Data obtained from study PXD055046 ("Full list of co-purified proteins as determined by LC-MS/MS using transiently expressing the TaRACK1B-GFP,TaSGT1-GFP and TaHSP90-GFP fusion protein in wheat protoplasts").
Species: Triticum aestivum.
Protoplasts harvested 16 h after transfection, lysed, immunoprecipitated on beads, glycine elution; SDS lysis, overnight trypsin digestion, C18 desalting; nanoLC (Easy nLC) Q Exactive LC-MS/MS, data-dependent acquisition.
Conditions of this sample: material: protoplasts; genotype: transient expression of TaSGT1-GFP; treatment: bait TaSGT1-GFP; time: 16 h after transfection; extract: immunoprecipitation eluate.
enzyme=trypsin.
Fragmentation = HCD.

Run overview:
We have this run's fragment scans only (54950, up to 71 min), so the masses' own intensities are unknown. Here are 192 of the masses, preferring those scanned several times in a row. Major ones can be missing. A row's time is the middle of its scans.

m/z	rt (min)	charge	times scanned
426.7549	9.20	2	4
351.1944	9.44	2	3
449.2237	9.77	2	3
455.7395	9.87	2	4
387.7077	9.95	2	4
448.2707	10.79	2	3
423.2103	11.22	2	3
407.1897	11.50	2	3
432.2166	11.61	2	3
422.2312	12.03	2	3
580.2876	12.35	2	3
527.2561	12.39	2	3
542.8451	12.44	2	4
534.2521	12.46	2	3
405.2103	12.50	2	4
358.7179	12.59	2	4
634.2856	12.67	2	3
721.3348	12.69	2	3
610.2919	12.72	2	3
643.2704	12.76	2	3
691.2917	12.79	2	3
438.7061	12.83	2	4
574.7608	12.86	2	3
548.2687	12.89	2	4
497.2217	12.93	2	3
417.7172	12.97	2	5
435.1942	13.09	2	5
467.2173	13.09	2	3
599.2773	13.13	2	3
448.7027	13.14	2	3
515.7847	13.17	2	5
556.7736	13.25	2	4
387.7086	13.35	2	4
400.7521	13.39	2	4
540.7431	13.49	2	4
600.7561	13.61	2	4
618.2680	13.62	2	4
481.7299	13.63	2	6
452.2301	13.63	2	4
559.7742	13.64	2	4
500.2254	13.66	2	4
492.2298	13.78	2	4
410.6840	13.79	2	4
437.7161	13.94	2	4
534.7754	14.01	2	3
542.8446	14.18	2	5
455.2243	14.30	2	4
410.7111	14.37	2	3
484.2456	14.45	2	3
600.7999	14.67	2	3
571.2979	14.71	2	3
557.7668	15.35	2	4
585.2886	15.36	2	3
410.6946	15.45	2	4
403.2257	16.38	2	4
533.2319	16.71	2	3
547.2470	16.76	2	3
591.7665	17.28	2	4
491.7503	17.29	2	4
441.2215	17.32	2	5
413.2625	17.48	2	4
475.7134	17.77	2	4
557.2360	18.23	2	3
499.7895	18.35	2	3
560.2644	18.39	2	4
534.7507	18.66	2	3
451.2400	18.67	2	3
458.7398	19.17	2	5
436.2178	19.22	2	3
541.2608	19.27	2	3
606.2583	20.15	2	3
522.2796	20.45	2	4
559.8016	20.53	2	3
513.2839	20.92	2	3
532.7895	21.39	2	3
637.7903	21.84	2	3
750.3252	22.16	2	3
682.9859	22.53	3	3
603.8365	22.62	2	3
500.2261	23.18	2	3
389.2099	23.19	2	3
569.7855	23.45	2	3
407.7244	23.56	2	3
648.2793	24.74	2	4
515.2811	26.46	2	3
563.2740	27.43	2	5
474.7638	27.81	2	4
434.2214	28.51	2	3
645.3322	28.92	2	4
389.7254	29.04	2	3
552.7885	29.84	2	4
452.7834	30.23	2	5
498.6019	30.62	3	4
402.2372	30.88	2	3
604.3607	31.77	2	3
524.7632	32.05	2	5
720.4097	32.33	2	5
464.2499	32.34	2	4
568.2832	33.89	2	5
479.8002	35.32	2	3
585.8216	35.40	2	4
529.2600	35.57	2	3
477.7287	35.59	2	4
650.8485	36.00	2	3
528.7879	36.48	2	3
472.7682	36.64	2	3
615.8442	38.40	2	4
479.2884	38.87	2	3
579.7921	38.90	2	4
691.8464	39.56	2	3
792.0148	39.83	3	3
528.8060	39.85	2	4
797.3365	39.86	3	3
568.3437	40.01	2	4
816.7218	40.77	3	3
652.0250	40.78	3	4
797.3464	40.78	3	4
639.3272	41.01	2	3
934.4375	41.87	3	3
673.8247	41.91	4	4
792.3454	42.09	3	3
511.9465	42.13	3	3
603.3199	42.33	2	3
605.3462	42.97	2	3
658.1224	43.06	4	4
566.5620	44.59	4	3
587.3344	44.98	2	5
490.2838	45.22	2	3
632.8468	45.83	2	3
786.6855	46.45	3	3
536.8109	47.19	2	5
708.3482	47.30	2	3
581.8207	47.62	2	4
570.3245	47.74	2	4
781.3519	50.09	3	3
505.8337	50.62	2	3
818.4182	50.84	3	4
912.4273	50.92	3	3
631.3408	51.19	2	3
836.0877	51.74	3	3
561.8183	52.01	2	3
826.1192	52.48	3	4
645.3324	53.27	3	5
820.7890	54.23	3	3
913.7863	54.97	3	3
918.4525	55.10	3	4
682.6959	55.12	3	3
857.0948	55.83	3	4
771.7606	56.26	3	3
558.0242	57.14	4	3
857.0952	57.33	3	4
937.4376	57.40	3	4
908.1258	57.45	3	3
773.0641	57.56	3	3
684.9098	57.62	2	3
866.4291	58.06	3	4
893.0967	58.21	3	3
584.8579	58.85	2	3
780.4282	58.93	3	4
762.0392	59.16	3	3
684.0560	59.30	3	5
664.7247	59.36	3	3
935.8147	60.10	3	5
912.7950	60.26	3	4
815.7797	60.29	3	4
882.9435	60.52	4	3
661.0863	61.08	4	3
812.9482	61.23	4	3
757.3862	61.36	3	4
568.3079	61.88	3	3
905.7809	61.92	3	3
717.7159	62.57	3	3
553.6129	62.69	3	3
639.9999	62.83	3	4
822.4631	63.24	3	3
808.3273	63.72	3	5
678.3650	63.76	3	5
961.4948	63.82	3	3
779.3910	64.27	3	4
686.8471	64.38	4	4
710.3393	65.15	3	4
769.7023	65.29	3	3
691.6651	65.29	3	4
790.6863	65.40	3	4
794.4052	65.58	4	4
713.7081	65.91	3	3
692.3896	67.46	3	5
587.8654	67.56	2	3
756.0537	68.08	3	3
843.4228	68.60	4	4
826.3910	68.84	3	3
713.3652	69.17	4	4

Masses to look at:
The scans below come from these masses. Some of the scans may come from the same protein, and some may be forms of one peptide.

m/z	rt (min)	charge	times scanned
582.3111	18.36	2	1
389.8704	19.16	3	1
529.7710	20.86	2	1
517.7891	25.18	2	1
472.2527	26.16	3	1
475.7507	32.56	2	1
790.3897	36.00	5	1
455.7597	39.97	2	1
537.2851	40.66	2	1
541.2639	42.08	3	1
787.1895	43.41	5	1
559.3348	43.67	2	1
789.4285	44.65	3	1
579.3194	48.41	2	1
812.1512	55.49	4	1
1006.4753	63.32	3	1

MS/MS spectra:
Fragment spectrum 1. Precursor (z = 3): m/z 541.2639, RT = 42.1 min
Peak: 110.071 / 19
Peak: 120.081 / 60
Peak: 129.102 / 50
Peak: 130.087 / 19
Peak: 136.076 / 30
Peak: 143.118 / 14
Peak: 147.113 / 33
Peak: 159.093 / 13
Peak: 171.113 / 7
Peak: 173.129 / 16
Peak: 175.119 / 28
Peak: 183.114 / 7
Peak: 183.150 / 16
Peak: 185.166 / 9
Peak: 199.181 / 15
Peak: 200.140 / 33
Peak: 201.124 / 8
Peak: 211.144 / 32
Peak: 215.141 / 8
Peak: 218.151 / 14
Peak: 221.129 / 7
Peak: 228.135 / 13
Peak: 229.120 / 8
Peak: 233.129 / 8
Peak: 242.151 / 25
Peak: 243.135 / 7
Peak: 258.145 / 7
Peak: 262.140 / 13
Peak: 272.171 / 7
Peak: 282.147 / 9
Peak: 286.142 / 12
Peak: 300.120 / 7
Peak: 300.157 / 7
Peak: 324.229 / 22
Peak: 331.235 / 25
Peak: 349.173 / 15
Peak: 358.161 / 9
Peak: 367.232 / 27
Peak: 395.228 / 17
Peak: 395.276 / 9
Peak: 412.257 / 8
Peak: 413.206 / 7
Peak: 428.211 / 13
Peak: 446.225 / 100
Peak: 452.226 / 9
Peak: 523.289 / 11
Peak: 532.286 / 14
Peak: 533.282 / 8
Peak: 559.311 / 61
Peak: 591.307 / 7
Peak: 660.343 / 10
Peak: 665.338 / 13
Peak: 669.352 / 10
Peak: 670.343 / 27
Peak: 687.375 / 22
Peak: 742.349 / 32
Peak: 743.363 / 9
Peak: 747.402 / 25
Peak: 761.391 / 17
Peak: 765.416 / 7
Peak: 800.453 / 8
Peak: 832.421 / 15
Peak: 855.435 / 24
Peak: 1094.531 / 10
Assignments:
147.113,y1 +K
532.286,y5
660.343,y6 +Q
761.391,y7 +T
832.421,y8 +A
1094.531,y10 +DF
446.225,y12(3+) +LE
286.142,b3 +DGL
129.102,y1-18
130.087,y1-17
258.145,a3
120.081,imm. F
Plausible peptides:
* DGLLEDFATQGGDRK (toss-up, 50%)
* DGILEDFATQGGDRK (toss-up, 50%)
Mass alone cannot separate the I and L versions.
Source protein: Tubulin gamma chain (CFC21_005916, A0A9R1DAM0)

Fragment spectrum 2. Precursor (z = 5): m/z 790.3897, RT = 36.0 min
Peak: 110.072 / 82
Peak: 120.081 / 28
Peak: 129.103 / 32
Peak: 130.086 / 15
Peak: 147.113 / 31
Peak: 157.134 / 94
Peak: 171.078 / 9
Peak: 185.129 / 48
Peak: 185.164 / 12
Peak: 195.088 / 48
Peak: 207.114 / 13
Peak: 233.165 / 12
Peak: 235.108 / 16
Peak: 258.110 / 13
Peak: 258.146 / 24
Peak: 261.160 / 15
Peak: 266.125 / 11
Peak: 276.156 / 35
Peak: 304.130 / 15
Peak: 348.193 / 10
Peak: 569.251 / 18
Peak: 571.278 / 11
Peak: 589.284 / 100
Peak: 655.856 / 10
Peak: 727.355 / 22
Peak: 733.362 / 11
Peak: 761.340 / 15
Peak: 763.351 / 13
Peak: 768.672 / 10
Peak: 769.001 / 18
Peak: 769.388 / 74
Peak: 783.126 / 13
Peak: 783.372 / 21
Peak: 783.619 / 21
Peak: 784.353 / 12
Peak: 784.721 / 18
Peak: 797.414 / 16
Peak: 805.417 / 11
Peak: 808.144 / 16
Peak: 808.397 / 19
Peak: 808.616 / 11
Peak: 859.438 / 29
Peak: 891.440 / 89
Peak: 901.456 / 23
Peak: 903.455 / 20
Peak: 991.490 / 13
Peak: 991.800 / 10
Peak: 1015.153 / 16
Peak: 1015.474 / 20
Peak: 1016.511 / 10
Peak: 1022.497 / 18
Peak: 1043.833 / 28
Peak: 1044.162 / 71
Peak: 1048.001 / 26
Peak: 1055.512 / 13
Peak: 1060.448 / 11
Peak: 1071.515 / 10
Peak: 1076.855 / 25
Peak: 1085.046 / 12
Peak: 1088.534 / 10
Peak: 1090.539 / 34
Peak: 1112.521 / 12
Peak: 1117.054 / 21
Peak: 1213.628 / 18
Assignments:
147.113,y1 +K
733.362,y11(2+)
797.414,y12(2+) +K
903.455,y14(2+) +PD
1090.539,y17(2+) +PNY
727.355,y17(3+)
1043.833,y26(3+)
1076.855,y27(3+) +V
185.129,b2 +AL
129.103,y1-18
130.086,y1-17
258.146,y2-17
157.134,a2
348.193,internal SFL
110.072,imm. H
120.081,imm. F
1044.162,y26(3+) isotope
Plausible peptides:
* ALTSSFLVSADM[Oxidation]AHALHPNYPDKHEEYHRPELQK (toss-up, 60%)
Source protein: a variant or close relative of aspartyl aminopeptidase (CFC21_044815, A0A9R1FRN3), if the peptide is right
Probably co-isolated: HGAGM[Oxidation]VPYVLLRPSDGDPTDEK [z=3] - b2 195.088, b3 266.125, y2 276.156, b6 569.251, y5 589.284, y7 761.340, y10 1060.448

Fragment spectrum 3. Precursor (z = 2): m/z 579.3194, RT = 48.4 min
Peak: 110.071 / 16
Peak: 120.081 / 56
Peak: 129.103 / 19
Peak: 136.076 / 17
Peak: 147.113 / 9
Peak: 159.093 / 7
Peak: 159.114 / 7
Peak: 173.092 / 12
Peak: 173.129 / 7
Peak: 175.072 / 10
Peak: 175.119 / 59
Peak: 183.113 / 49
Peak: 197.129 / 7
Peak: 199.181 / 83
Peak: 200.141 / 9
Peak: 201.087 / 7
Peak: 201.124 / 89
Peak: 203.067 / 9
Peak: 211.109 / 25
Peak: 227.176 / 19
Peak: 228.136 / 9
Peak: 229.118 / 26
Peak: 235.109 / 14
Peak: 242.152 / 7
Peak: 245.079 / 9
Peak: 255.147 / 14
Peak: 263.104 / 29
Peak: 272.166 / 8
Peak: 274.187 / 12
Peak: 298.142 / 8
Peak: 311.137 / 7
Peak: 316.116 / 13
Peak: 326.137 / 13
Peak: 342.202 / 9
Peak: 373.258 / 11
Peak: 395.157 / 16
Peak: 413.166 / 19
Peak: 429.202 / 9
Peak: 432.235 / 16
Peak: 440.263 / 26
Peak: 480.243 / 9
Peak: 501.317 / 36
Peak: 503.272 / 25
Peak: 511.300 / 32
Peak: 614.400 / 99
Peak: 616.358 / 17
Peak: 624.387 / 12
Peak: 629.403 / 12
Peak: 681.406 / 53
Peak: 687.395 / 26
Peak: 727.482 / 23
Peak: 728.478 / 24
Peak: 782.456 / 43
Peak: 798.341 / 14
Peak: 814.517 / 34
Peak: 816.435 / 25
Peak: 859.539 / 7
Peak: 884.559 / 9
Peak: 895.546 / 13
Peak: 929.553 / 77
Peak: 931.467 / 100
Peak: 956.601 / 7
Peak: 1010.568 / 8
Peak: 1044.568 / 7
Assignments:
175.119,y1 +R
440.263,y4 +PAP
511.300,y5 +A
624.387,y6 +I
681.406,y7 +G
782.456,y8 +T
895.546,y9 +L
1010.568,y10 +D
263.104,b2 +FD
255.147,y2-17
235.109,a2
242.152,internal GIA
120.081,imm. F
Plausible peptides:
* FDLTGIAPAPR (near certain, 99%)
Probably co-isolated: EVDSILQVVR [z=2] - b2 229.118, y2 274.187, y3 373.258, y4 501.317, y5 614.400, y6 727.482, y7 814.517

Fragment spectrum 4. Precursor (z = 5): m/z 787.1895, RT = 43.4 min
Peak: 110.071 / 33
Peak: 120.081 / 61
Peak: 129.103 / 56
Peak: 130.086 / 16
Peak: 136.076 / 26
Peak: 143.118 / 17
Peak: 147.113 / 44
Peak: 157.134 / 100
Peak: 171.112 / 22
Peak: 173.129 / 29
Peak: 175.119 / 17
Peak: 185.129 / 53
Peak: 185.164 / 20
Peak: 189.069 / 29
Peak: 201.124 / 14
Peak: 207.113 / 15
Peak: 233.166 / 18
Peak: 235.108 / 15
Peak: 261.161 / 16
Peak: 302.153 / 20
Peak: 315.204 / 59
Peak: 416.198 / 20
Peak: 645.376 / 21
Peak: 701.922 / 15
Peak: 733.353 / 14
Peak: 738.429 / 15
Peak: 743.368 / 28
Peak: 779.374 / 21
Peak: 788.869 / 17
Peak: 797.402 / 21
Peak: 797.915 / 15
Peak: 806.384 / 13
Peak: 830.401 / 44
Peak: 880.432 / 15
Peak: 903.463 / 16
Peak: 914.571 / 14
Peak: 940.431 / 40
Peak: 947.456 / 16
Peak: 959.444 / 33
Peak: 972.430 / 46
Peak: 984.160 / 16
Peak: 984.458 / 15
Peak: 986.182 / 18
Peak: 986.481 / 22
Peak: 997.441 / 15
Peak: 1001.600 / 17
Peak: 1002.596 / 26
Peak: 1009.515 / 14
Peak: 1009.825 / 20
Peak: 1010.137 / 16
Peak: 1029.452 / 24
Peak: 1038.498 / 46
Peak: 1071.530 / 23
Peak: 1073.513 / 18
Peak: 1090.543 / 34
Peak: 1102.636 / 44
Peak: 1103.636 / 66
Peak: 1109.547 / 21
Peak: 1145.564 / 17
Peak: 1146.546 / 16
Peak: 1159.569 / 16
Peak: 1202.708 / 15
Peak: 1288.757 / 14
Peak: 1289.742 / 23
Assignments:
147.113,y1 +K
733.353,y11(2+)
797.402,y12(2+) +K
903.463,y14(2+) +PD
1090.543,y17(2+) +PNY
947.456,y23(3+)
1038.498,y26(3+) +SAD
1071.530,y27(3+) +V
185.129,b2 +AL
129.103,y1-18
130.086,y1-17
157.134,a2
110.071,imm. H
120.081,imm. F
136.076,imm. Y
Plausible peptides:
* ALTSSFLVSADMAHALHPNYPDKHEEYHRPELQK (very likely, 90%)
Source protein: a variant or close relative of aspartyl aminopeptidase (CFC21_044815, A0A9R1FRN3)

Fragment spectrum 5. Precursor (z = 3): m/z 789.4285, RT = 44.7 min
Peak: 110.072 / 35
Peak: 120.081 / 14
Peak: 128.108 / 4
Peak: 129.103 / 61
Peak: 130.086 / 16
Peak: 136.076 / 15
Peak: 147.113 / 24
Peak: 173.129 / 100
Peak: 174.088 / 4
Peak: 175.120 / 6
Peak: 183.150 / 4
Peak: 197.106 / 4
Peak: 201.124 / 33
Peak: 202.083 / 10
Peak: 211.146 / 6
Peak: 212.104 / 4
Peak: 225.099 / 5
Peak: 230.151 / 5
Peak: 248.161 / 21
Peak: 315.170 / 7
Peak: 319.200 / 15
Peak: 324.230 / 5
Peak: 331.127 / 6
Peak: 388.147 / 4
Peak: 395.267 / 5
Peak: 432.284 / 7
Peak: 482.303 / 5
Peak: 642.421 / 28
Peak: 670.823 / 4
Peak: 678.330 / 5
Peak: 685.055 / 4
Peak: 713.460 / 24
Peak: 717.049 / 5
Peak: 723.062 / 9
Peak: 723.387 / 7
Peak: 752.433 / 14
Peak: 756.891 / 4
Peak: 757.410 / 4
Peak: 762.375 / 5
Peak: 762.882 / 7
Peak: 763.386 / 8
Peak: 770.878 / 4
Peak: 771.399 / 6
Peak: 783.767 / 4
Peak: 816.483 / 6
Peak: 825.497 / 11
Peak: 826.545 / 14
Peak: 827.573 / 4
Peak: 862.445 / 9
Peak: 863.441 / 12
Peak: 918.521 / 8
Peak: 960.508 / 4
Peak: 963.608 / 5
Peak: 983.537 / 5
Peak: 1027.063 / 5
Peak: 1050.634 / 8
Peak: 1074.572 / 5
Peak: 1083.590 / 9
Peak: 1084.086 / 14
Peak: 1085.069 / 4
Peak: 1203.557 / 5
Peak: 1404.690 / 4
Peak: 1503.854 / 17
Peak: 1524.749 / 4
Assignments:
147.113,y1 +K
248.161,y2 +T
319.200,y3 +A
432.284,y4 +L
642.421,y6 +PL
713.460,y7 +A
826.545,y8 +L
963.608,y9 +H
482.303,y9(2+)
1050.634,y10 +S
1503.854,y14
752.433,y14(2+)
816.483,y15(2+) +K
918.521,y17(2+) +GF
1083.590,y20(2+) +NSE
201.124,b2 +TV
315.170,b3 +N
863.441,b8
770.878,b14(2+)
129.103,y1-18
130.086,y1-17
230.151,y2-18
1074.572,y20-18(2+)
762.375,b14-17(2+)
173.129,a2
783.767,p-17(3+)
174.088,internal NS-28
183.150,internal PL-28
197.106,internal SH-28
202.083,internal NS
211.146,internal PL
212.104,internal PN
225.099,internal SH
324.230,internal PLL
331.127,internal NSE
388.147,internal NSEG
395.267,internal LAPL
110.072,imm. H
120.081,imm. F
762.882,b14-17(2+) isotope
763.386,b14-17(2+) 2nd isotope
1084.086,y20(2+) isotope
Plausible peptides:
* TVNSEGFKPNLESHLAPLLATK (near certain, 99%)
Source protein: aspartyl aminopeptidase (CFC21_044815, A0A9R1FRN3)

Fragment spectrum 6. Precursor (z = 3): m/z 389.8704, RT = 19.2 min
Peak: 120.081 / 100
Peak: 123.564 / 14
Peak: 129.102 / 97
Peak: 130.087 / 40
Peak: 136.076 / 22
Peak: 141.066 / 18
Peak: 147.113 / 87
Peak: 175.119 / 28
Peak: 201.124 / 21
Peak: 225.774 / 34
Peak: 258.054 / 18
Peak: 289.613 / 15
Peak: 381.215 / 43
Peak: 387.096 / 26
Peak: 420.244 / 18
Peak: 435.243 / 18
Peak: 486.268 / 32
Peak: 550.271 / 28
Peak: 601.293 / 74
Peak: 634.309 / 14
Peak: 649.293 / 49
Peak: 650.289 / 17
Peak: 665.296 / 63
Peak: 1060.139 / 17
Assignments: no assignments
Plausible peptides: no reliable match

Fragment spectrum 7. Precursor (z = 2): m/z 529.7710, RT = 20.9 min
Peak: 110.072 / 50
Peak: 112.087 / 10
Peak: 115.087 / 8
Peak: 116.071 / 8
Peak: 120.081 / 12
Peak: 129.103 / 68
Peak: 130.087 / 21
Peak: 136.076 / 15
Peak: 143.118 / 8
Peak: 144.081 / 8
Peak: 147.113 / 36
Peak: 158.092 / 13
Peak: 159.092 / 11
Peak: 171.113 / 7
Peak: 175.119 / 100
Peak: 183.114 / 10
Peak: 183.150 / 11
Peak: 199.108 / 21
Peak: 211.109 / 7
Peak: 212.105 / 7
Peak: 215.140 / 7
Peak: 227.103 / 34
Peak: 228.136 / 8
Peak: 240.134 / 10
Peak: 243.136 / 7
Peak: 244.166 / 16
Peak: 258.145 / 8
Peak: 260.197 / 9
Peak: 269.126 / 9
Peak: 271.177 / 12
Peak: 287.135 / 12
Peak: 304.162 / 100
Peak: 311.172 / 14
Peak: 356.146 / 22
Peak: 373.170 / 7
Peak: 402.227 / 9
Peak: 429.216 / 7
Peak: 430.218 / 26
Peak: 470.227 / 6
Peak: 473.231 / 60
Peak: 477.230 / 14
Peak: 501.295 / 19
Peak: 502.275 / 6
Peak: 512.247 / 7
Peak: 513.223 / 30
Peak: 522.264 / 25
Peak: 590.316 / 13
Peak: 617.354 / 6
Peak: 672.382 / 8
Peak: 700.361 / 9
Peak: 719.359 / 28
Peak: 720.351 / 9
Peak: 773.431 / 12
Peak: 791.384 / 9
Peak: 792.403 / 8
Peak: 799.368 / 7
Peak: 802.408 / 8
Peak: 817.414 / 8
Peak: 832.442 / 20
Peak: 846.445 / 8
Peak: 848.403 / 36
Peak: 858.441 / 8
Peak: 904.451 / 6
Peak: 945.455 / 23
Assignments:
147.113,y1 +K
477.230,y4 +SNE
590.316,y5 +L
719.359,y6 +E
848.403,y7 +E
945.455,y8 +P
473.231,y8(2+)
129.103,y1-18
130.087,y1-17
258.145,y2-18
373.170,y3-17
183.150,a2
356.146,internal PEE
Plausible peptides:
* IPEELSNEK (near certain, 99%)
Source protein: aspartyl aminopeptidase (CFC21_044815, A0A9R1FRN3)

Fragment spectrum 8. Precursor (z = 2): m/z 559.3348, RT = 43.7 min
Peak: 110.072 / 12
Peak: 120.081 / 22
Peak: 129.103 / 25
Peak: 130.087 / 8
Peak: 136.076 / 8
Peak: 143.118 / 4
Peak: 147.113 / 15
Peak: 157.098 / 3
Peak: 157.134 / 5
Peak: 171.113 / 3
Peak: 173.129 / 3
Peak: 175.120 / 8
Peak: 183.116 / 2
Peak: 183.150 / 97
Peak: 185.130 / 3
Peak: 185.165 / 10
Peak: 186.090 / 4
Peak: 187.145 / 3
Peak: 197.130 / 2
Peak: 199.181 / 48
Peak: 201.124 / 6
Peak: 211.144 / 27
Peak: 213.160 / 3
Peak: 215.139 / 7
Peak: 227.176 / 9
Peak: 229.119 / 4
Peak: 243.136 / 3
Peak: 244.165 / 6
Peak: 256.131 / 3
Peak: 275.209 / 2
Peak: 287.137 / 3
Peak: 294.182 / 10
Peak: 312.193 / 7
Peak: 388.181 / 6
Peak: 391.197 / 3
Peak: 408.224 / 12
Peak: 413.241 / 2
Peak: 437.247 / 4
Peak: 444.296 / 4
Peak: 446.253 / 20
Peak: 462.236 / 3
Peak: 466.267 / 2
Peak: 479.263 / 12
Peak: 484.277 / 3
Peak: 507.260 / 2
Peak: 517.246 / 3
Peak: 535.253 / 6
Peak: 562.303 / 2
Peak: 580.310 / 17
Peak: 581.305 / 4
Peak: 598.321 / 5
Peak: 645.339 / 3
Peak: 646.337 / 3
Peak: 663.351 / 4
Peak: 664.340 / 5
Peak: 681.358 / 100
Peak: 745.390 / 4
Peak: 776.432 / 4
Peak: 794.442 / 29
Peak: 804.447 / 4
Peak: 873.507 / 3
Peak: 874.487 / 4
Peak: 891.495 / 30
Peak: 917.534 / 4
Assignments:
147.113,y1 +K
294.182,y2 +F
408.224,y3 +N
479.263,y4 +A
580.310,y5 +T
681.358,y6 +T
794.442,y7 +I
891.495,y8 +P
446.253,y8(2+)
227.176,b2 +LL
129.103,y1-18
130.087,y1-17
391.197,y3-17
462.236,y4-17
562.303,y5-18
663.351,y6-18
776.432,y7-18
437.247,y8-18(2+)
199.181,a2
183.150,internal LP-28
187.145,internal IT-28
197.130,internal IT-18
211.144,internal LP
215.139,internal IT
287.137,internal TAN
312.193,internal PIT
388.181,internal TTAN
413.241,internal PITT
484.277,internal PITTA
598.321,internal PITTAN
120.081,imm. F
Plausible peptides:
* LLPITTANFK (near certain, 99%)
Source protein: PPIase cyclophilin-type domain-containing protein (LOC123165829, A0A3B6TPQ4)

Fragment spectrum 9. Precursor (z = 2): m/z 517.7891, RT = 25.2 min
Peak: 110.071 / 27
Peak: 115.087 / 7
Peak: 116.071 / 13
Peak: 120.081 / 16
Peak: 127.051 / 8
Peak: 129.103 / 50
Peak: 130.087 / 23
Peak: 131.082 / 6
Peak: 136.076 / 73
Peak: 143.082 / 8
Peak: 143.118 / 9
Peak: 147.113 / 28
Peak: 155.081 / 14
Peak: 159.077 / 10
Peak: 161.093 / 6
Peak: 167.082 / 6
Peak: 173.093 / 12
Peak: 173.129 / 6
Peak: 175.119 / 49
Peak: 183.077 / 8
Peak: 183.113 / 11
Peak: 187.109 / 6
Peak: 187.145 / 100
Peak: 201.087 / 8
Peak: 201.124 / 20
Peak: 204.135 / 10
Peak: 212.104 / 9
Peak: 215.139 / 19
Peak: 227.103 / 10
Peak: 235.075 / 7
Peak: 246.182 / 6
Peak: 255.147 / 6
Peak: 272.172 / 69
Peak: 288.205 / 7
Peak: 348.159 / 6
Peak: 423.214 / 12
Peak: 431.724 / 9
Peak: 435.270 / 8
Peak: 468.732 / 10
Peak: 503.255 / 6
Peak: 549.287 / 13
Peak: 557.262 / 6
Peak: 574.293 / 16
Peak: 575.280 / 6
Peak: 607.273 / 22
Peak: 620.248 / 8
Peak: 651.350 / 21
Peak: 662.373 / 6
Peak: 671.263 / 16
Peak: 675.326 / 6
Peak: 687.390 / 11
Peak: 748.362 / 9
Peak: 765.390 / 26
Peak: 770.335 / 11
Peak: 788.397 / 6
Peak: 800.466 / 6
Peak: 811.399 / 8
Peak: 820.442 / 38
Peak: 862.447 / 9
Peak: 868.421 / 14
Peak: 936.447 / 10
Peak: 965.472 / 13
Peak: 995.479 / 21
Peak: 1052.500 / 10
Assignments:
147.113,y1 +K
246.182,y2 +V
549.287,y5 +SSE
662.373,y6 +I
820.442,y8 +SA
215.139,b2 +TI
129.103,y1-18
130.087,y1-17
187.145,a2
Plausible peptides:
* TISAISSEVK (near certain, 98%)
Source protein: Dihydrolipoamide acetyltransferase component of pyruvate dehydrogenase complex (CFC21_109480, A0A9R1MLB4)
Probably co-isolated: GDPNSEFIR [z=2] - y1 175.119, y2 288.205, y3 435.270, y5 651.350, y6 765.390, y7 862.447

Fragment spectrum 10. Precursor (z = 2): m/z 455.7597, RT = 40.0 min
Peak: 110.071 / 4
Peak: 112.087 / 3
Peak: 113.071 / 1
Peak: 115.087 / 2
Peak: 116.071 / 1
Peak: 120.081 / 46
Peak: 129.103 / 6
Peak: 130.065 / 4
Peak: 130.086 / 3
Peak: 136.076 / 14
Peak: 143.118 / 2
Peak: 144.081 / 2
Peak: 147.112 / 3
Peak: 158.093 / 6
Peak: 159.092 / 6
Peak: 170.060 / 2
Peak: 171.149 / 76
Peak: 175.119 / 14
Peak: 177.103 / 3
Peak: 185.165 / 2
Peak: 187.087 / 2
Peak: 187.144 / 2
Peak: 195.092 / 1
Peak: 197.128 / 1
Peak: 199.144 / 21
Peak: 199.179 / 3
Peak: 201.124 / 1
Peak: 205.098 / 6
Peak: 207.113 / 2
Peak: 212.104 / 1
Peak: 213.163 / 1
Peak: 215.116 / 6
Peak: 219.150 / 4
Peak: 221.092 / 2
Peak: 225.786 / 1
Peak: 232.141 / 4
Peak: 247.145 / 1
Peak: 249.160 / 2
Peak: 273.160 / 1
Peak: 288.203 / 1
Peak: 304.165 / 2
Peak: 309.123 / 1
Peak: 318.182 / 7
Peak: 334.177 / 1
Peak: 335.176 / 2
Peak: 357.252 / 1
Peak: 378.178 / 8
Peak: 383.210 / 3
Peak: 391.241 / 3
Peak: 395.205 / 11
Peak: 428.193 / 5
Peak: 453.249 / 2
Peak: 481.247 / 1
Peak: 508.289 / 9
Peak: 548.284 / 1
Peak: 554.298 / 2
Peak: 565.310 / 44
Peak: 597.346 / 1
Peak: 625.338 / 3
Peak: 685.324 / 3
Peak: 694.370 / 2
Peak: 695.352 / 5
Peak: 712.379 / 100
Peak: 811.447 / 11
Assignments:
175.119,y1 +R
232.141,y2 +G
395.205,y3 +Y
508.289,y4 +L
565.310,y5 +G
712.379,y6 +F
811.447,y7 +V
199.144,b2 +VV
158.093,y1-17
215.116,y2-17
378.178,y3-17
548.284,y5-17
695.352,y6-17
171.149,a2
177.103,internal FG-28
205.098,internal FG
219.150,internal VF-28
221.092,internal YG
247.145,internal VF
304.165,internal VFG
318.182,internal FGL
334.177,internal GLY
481.247,internal FGLY
112.087,imm. R-17
120.081,imm. F
136.076,imm. Y
Plausible peptides:
* VVFGLYGR (near certain, 99%)
Source protein: PPIase cyclophilin-type domain-containing protein (LOC123165829, A0A3B6TPQ4)

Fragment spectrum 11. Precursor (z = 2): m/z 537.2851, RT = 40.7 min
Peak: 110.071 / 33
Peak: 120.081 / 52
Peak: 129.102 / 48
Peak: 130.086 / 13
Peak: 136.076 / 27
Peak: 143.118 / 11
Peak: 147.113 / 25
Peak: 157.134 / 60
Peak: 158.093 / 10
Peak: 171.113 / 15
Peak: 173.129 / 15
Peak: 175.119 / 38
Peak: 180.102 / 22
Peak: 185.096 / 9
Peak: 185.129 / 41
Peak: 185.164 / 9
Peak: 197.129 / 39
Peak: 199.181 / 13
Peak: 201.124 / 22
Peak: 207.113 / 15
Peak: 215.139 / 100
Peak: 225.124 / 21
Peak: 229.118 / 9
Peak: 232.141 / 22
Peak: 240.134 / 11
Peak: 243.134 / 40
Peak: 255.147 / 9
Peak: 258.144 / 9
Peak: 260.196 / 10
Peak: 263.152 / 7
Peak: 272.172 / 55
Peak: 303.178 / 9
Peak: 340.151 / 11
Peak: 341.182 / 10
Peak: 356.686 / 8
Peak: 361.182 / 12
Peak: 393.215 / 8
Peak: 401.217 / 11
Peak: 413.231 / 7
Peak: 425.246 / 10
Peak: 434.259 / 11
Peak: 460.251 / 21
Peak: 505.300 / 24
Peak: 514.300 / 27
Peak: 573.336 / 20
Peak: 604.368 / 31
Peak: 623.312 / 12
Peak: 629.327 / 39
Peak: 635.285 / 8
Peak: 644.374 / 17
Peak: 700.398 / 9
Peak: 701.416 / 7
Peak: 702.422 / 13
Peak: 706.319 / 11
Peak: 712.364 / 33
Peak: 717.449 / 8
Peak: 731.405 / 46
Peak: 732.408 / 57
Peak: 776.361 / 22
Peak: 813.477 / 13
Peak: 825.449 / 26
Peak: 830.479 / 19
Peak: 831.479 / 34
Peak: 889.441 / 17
Assignments:
175.119,y1 +R
272.172,y2 +P
401.217,y3 +E
514.300,y4 +L
629.327,y5 +D
776.361,y6 +M[Oxidation]
889.441,y7 +L
185.129,b2 +AL
158.093,y1-17
255.147,y2-17
712.364,y6-64
825.449,y7-64
157.134,a2
Plausible peptides:
* ALLM[Oxidation]DLEPR (near certain, 99%)
Source protein: Tubulin gamma chain (CFC21_005916, A0A9R1DAM0)

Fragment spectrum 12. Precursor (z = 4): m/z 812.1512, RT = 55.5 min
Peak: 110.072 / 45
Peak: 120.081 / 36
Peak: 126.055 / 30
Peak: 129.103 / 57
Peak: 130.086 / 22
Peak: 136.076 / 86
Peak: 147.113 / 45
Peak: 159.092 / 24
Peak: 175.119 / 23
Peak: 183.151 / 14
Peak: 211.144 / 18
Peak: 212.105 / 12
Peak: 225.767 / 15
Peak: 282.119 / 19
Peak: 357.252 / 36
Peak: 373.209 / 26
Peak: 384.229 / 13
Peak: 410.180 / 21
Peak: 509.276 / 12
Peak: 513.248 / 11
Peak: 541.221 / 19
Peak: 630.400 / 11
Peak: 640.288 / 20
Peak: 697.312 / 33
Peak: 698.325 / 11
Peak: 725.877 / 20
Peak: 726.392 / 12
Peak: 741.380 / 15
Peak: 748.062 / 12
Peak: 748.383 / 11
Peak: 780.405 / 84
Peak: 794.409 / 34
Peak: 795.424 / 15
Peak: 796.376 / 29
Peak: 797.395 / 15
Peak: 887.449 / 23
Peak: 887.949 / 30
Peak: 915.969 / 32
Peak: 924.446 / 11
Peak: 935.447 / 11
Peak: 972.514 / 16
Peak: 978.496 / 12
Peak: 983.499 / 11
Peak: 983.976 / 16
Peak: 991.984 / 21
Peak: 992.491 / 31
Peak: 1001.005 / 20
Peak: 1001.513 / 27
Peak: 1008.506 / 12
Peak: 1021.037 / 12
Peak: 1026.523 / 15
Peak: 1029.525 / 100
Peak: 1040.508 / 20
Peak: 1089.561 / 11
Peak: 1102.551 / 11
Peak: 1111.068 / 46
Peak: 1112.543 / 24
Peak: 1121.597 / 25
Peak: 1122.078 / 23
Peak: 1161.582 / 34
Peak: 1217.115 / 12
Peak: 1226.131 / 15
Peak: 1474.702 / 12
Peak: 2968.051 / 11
Assignments:
175.119,y1 +R
630.400,y6
373.209,y7(2+) +D
725.877,y12(2+)
794.409,y13(2+) +H
887.449,y14(2+) +W
972.514,y16(2+) +GL
1001.005,y17(2+) +G
1029.525,y18(2+) +G
1111.068,y19(2+) +Y
1161.582,y20(2+) +T
282.119,b3 +SGH
410.180,b4 +Q
541.221,b5 +M
640.288,b6 +V
697.312,b7 +G
796.376,b8 +V
924.446,b9 +Q
513.248,b10(2+) +T
992.491,y17-17(2+)
1102.551,y19-17(2+)
384.229,internal VGVQ
110.072,imm. H
120.081,imm. F
136.076,imm. Y
159.092,imm. W
887.949,y14(2+) isotope
1001.513,y17(2+) isotope
Plausible peptides:
* SGHQMVGVQTYGGGLWHTWFDRDLTLAGR (near certain, 99%)
Source protein: aspartyl aminopeptidase (CFC21_044815, A0A9R1FRN3)

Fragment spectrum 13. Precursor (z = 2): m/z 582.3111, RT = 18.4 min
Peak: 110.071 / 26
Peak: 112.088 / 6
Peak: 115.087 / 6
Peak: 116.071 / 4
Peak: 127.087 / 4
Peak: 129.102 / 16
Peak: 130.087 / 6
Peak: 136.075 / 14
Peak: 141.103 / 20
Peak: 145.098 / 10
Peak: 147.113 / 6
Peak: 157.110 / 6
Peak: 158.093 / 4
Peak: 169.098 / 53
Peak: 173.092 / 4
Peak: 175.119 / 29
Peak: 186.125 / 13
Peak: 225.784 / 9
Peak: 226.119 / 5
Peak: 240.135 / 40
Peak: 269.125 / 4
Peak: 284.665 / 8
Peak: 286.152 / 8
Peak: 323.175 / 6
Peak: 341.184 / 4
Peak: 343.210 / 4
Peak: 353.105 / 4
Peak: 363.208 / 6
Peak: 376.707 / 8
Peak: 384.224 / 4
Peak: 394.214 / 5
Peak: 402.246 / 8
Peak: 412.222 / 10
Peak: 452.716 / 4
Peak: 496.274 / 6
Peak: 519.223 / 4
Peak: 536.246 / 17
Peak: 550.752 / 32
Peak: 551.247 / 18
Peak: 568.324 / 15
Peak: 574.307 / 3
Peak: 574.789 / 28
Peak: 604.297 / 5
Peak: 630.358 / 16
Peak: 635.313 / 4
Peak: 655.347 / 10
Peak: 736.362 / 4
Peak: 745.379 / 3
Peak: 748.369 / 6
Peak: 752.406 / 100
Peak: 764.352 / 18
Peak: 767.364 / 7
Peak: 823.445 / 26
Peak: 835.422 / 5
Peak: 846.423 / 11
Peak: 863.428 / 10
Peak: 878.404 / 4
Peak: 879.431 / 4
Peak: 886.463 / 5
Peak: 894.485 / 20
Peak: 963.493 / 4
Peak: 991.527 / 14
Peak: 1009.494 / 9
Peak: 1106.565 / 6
Assignments:
175.119,y1 +R
343.210,y3 +PA
568.324,y5 +PQ
655.347,y6 +S
752.406,y7 +P
376.707,y7(2+)
823.445,y8 +A
894.485,y9 +A
991.527,y10 +P
496.274,y10(2+)
173.092,b2 +TA
341.184,b4 +PA
412.222,b5 +A
157.110,y1-18
158.093,y1-17
323.175,b4-18
394.214,b5-18
145.098,a2
384.224,a5
240.135,internal APA
112.088,imm. R-17
Plausible peptides:
* TAPAAPSPQPAR (near certain, 99%)
Source protein: Dihydrolipoamide acetyltransferase component of pyruvate dehydrogenase complex (CFC21_109480, A0A9R1MLB4)

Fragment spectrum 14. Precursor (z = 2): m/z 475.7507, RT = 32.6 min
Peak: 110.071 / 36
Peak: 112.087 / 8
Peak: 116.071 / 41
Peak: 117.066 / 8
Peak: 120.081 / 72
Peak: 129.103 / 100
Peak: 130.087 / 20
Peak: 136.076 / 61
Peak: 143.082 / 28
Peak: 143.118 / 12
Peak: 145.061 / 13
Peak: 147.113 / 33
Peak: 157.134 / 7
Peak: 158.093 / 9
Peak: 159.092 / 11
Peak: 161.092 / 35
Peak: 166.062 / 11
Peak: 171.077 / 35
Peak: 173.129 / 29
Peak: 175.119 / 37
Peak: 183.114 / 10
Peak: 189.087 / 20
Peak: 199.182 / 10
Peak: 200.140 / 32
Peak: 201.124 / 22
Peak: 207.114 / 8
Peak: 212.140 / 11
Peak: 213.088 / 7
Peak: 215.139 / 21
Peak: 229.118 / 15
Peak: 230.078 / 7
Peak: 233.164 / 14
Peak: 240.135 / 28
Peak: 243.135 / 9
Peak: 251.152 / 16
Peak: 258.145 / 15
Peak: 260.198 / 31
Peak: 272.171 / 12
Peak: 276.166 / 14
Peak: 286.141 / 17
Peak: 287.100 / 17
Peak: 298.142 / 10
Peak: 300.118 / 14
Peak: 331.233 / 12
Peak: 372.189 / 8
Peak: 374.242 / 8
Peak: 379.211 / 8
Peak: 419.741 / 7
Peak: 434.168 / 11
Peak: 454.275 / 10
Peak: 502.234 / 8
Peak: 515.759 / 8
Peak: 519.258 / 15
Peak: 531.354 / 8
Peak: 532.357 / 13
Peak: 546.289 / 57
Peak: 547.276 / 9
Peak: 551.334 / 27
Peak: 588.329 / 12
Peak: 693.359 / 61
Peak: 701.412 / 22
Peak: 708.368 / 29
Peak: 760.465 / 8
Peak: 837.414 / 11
Assignments:
147.113,y1 +K
260.198,y2 +I
374.242,y3 +N
546.289,y5 +GD
693.359,y6 +F
145.061,b2 +GS
258.145,b3 +L
129.103,y1-18
130.087,y1-17
240.135,b3-18
117.066,a2
287.100,internal GDN
434.168,internal FGDN
120.081,imm. F
Plausible peptides:
* GSLFGDNIK (near certain, 99%)
Source protein: Glutathione peroxidase (CFC21_088681, A0A9R1LBY0)

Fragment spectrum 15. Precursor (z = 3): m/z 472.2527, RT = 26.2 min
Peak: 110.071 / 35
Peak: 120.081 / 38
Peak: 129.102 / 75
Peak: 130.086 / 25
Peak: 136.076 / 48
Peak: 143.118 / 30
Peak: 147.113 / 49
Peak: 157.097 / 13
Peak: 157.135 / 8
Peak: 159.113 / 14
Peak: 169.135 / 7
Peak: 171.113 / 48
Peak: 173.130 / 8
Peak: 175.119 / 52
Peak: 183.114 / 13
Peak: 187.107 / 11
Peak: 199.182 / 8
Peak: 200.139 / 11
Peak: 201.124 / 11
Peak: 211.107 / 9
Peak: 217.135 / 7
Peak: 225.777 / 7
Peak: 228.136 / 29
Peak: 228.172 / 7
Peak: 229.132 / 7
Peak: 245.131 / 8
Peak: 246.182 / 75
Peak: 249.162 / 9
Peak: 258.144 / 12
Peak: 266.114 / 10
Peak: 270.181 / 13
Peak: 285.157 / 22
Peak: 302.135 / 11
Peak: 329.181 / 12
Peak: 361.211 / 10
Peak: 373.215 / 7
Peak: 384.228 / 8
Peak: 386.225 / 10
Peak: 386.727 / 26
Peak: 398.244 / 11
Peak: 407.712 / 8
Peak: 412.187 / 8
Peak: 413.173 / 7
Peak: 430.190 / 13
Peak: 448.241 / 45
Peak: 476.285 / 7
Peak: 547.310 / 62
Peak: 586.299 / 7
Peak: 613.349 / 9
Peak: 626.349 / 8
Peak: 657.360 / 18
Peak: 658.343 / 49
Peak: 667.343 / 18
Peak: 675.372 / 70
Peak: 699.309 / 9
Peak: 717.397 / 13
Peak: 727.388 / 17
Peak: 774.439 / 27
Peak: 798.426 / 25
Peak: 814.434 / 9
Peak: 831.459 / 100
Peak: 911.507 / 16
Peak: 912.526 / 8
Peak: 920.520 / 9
Assignments:
175.119,y1 +R
476.285,y4 +TSI
613.349,y5 +H
727.388,y6 +N
798.426,y7 +A
911.507,y8 +L
658.343,y12(2+)
187.107,b2 +VS
626.349,y12-64(2+)
159.113,a2
110.071,imm. H
Plausible peptides:
* VSGLM[Oxidation]LANHTSIR (near certain, 99%)
Source protein: Tubulin gamma chain (CFC21_005916, A0A9R1DAM0)

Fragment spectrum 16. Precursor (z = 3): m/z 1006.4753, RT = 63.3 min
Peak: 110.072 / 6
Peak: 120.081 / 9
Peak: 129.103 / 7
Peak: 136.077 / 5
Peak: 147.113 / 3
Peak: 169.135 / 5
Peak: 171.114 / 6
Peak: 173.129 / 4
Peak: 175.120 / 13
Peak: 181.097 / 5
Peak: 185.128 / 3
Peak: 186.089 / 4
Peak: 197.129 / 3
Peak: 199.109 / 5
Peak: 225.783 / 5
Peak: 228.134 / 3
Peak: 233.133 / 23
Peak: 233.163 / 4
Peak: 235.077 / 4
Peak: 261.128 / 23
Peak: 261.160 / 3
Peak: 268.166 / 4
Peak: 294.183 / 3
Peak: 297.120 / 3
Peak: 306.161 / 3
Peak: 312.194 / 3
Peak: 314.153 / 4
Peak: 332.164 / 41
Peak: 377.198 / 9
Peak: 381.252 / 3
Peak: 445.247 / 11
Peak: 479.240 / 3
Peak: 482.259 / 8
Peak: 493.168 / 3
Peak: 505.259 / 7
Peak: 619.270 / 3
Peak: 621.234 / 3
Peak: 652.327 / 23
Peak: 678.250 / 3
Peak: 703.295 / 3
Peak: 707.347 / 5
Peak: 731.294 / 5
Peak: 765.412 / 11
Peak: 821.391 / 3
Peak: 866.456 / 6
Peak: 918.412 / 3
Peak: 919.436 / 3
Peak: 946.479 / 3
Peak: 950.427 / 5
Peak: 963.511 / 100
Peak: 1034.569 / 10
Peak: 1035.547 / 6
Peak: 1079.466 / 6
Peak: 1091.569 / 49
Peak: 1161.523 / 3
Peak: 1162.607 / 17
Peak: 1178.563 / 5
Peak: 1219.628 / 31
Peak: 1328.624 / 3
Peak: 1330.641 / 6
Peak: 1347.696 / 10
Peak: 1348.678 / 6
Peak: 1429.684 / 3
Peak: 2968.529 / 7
Assignments:
175.120,y1 +R
306.161,y2 +M
377.198,y3 +A
505.259,y4 +Q
652.327,y5 +F
765.412,y6 +I
866.456,y7 +T
963.511,y8 +P
482.259,y8(2+)
1091.569,y10 +GA
1162.607,y11 +A
1219.628,y12 +G
1347.696,y13 +Q
261.128,b2 +M[Oxidation]I
332.164,b3 +A
445.247,b4 +L
707.347,b6 +FD
821.391,b7 +N
950.427,b8 +E
1079.466,b9 +E
946.479,y8-17
197.129,b2-64
268.166,b3-64
314.153,b3-18
381.252,b4-64
1161.523,b10-17
233.133,a2
171.114,internal PT-28
181.097,internal PT-18
185.128,internal IA
186.089,internal QG
199.109,internal PT
235.077,internal SM[Oxidation]
261.160,internal LF
294.183,internal PTI-18
312.194,internal PTI
120.081,imm. F
Plausible peptides:
* M[Oxidation]IALFDNEEVGSNSM[Oxidation]QGAGAPTIFQAMR (very likely, 90%)
Source protein: aspartyl aminopeptidase (CFC21_044815, A0A9R1FRN3)

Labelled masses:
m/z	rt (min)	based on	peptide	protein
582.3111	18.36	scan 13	TAPAAPSPQPAR	Dihydrolipoamide acetyltransferase component of pyruvate dehydrogenase complex (A0A9R1MLB4)
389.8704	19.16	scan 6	no label	-
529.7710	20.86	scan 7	IPEELSNEK	aspartyl aminopeptidase (A0A9R1FRN3)
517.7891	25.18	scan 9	TISAISSEVK	Dihydrolipoamide acetyltransferase component of pyruvate dehydrogenase complex (A0A9R1MLB4)
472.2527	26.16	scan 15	VSGLM[Oxidation]LANHTSIR	Tubulin gamma chain (A0A9R1DAM0)
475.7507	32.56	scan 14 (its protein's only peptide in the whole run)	GSLFGDNIK	Glutathione peroxidase (A0A9R1LBY0) (rests on one peptide)
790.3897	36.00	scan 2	ALTSSFLVSADM[Oxidation]AHALHPNYPDKHEEYHRPELQK (uncertain)	a variant or close relative of aspartyl aminopeptidase (A0A9R1FRN3), if the peptide is right
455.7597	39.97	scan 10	VVFGLYGR	PPIase cyclophilin-type domain-containing protein (A0A3B6TPQ4)
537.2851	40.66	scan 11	ALLM[Oxidation]DLEPR	Tubulin gamma chain (A0A9R1DAM0)
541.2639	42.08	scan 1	DGLLEDFATQGGDRK (I or L uncertain)	Tubulin gamma chain (A0A9R1DAM0)
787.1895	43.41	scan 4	ALTSSFLVSADMAHALHPNYPDKHEEYHRPELQK	a variant or close relative of aspartyl aminopeptidase (A0A9R1FRN3)
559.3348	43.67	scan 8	LLPITTANFK	PPIase cyclophilin-type domain-containing protein (A0A3B6TPQ4)
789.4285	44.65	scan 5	TVNSEGFKPNLESHLAPLLATK	aspartyl aminopeptidase (A0A9R1FRN3)
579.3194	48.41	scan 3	FDLTGIAPAPR	-
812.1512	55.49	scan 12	SGHQMVGVQTYGGGLWHTWFDRDLTLAGR	aspartyl aminopeptidase (A0A9R1FRN3)
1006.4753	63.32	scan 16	M[Oxidation]IALFDNEEVGSNSM[Oxidation]QGAGAPTIFQAMR	aspartyl aminopeptidase (A0A9R1FRN3)

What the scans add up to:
- Scans 1, 11 and 15: 3 peptides of Tubulin gamma chain (CFC21_005916, A0A9R1DAM0). These scans cover residues 34-48, 64-72 and 375-387 of its 469 residues.
- Scans 4, 5, 7, 12 and 16: 5 peptides of aspartyl aminopeptidase (CFC21_044815, A0A9R1FRN3) or of its close relatives. Scan 2 may belong here too.
- Scans 8 and 10: 2 peptides of PPIase cyclophilin-type domain-containing protein (LOC123165829, A0A3B6TPQ4). These scans cover residues 214-231 of its 413 residues.
- Scans 9 and 13: 2 peptides of Dihydrolipoamide acetyltransferase component of pyruvate dehydrogenase complex (CFC21_109480, A0A9R1MLB4). These scans cover residues 267-278 and 407-416 of its 524 residues.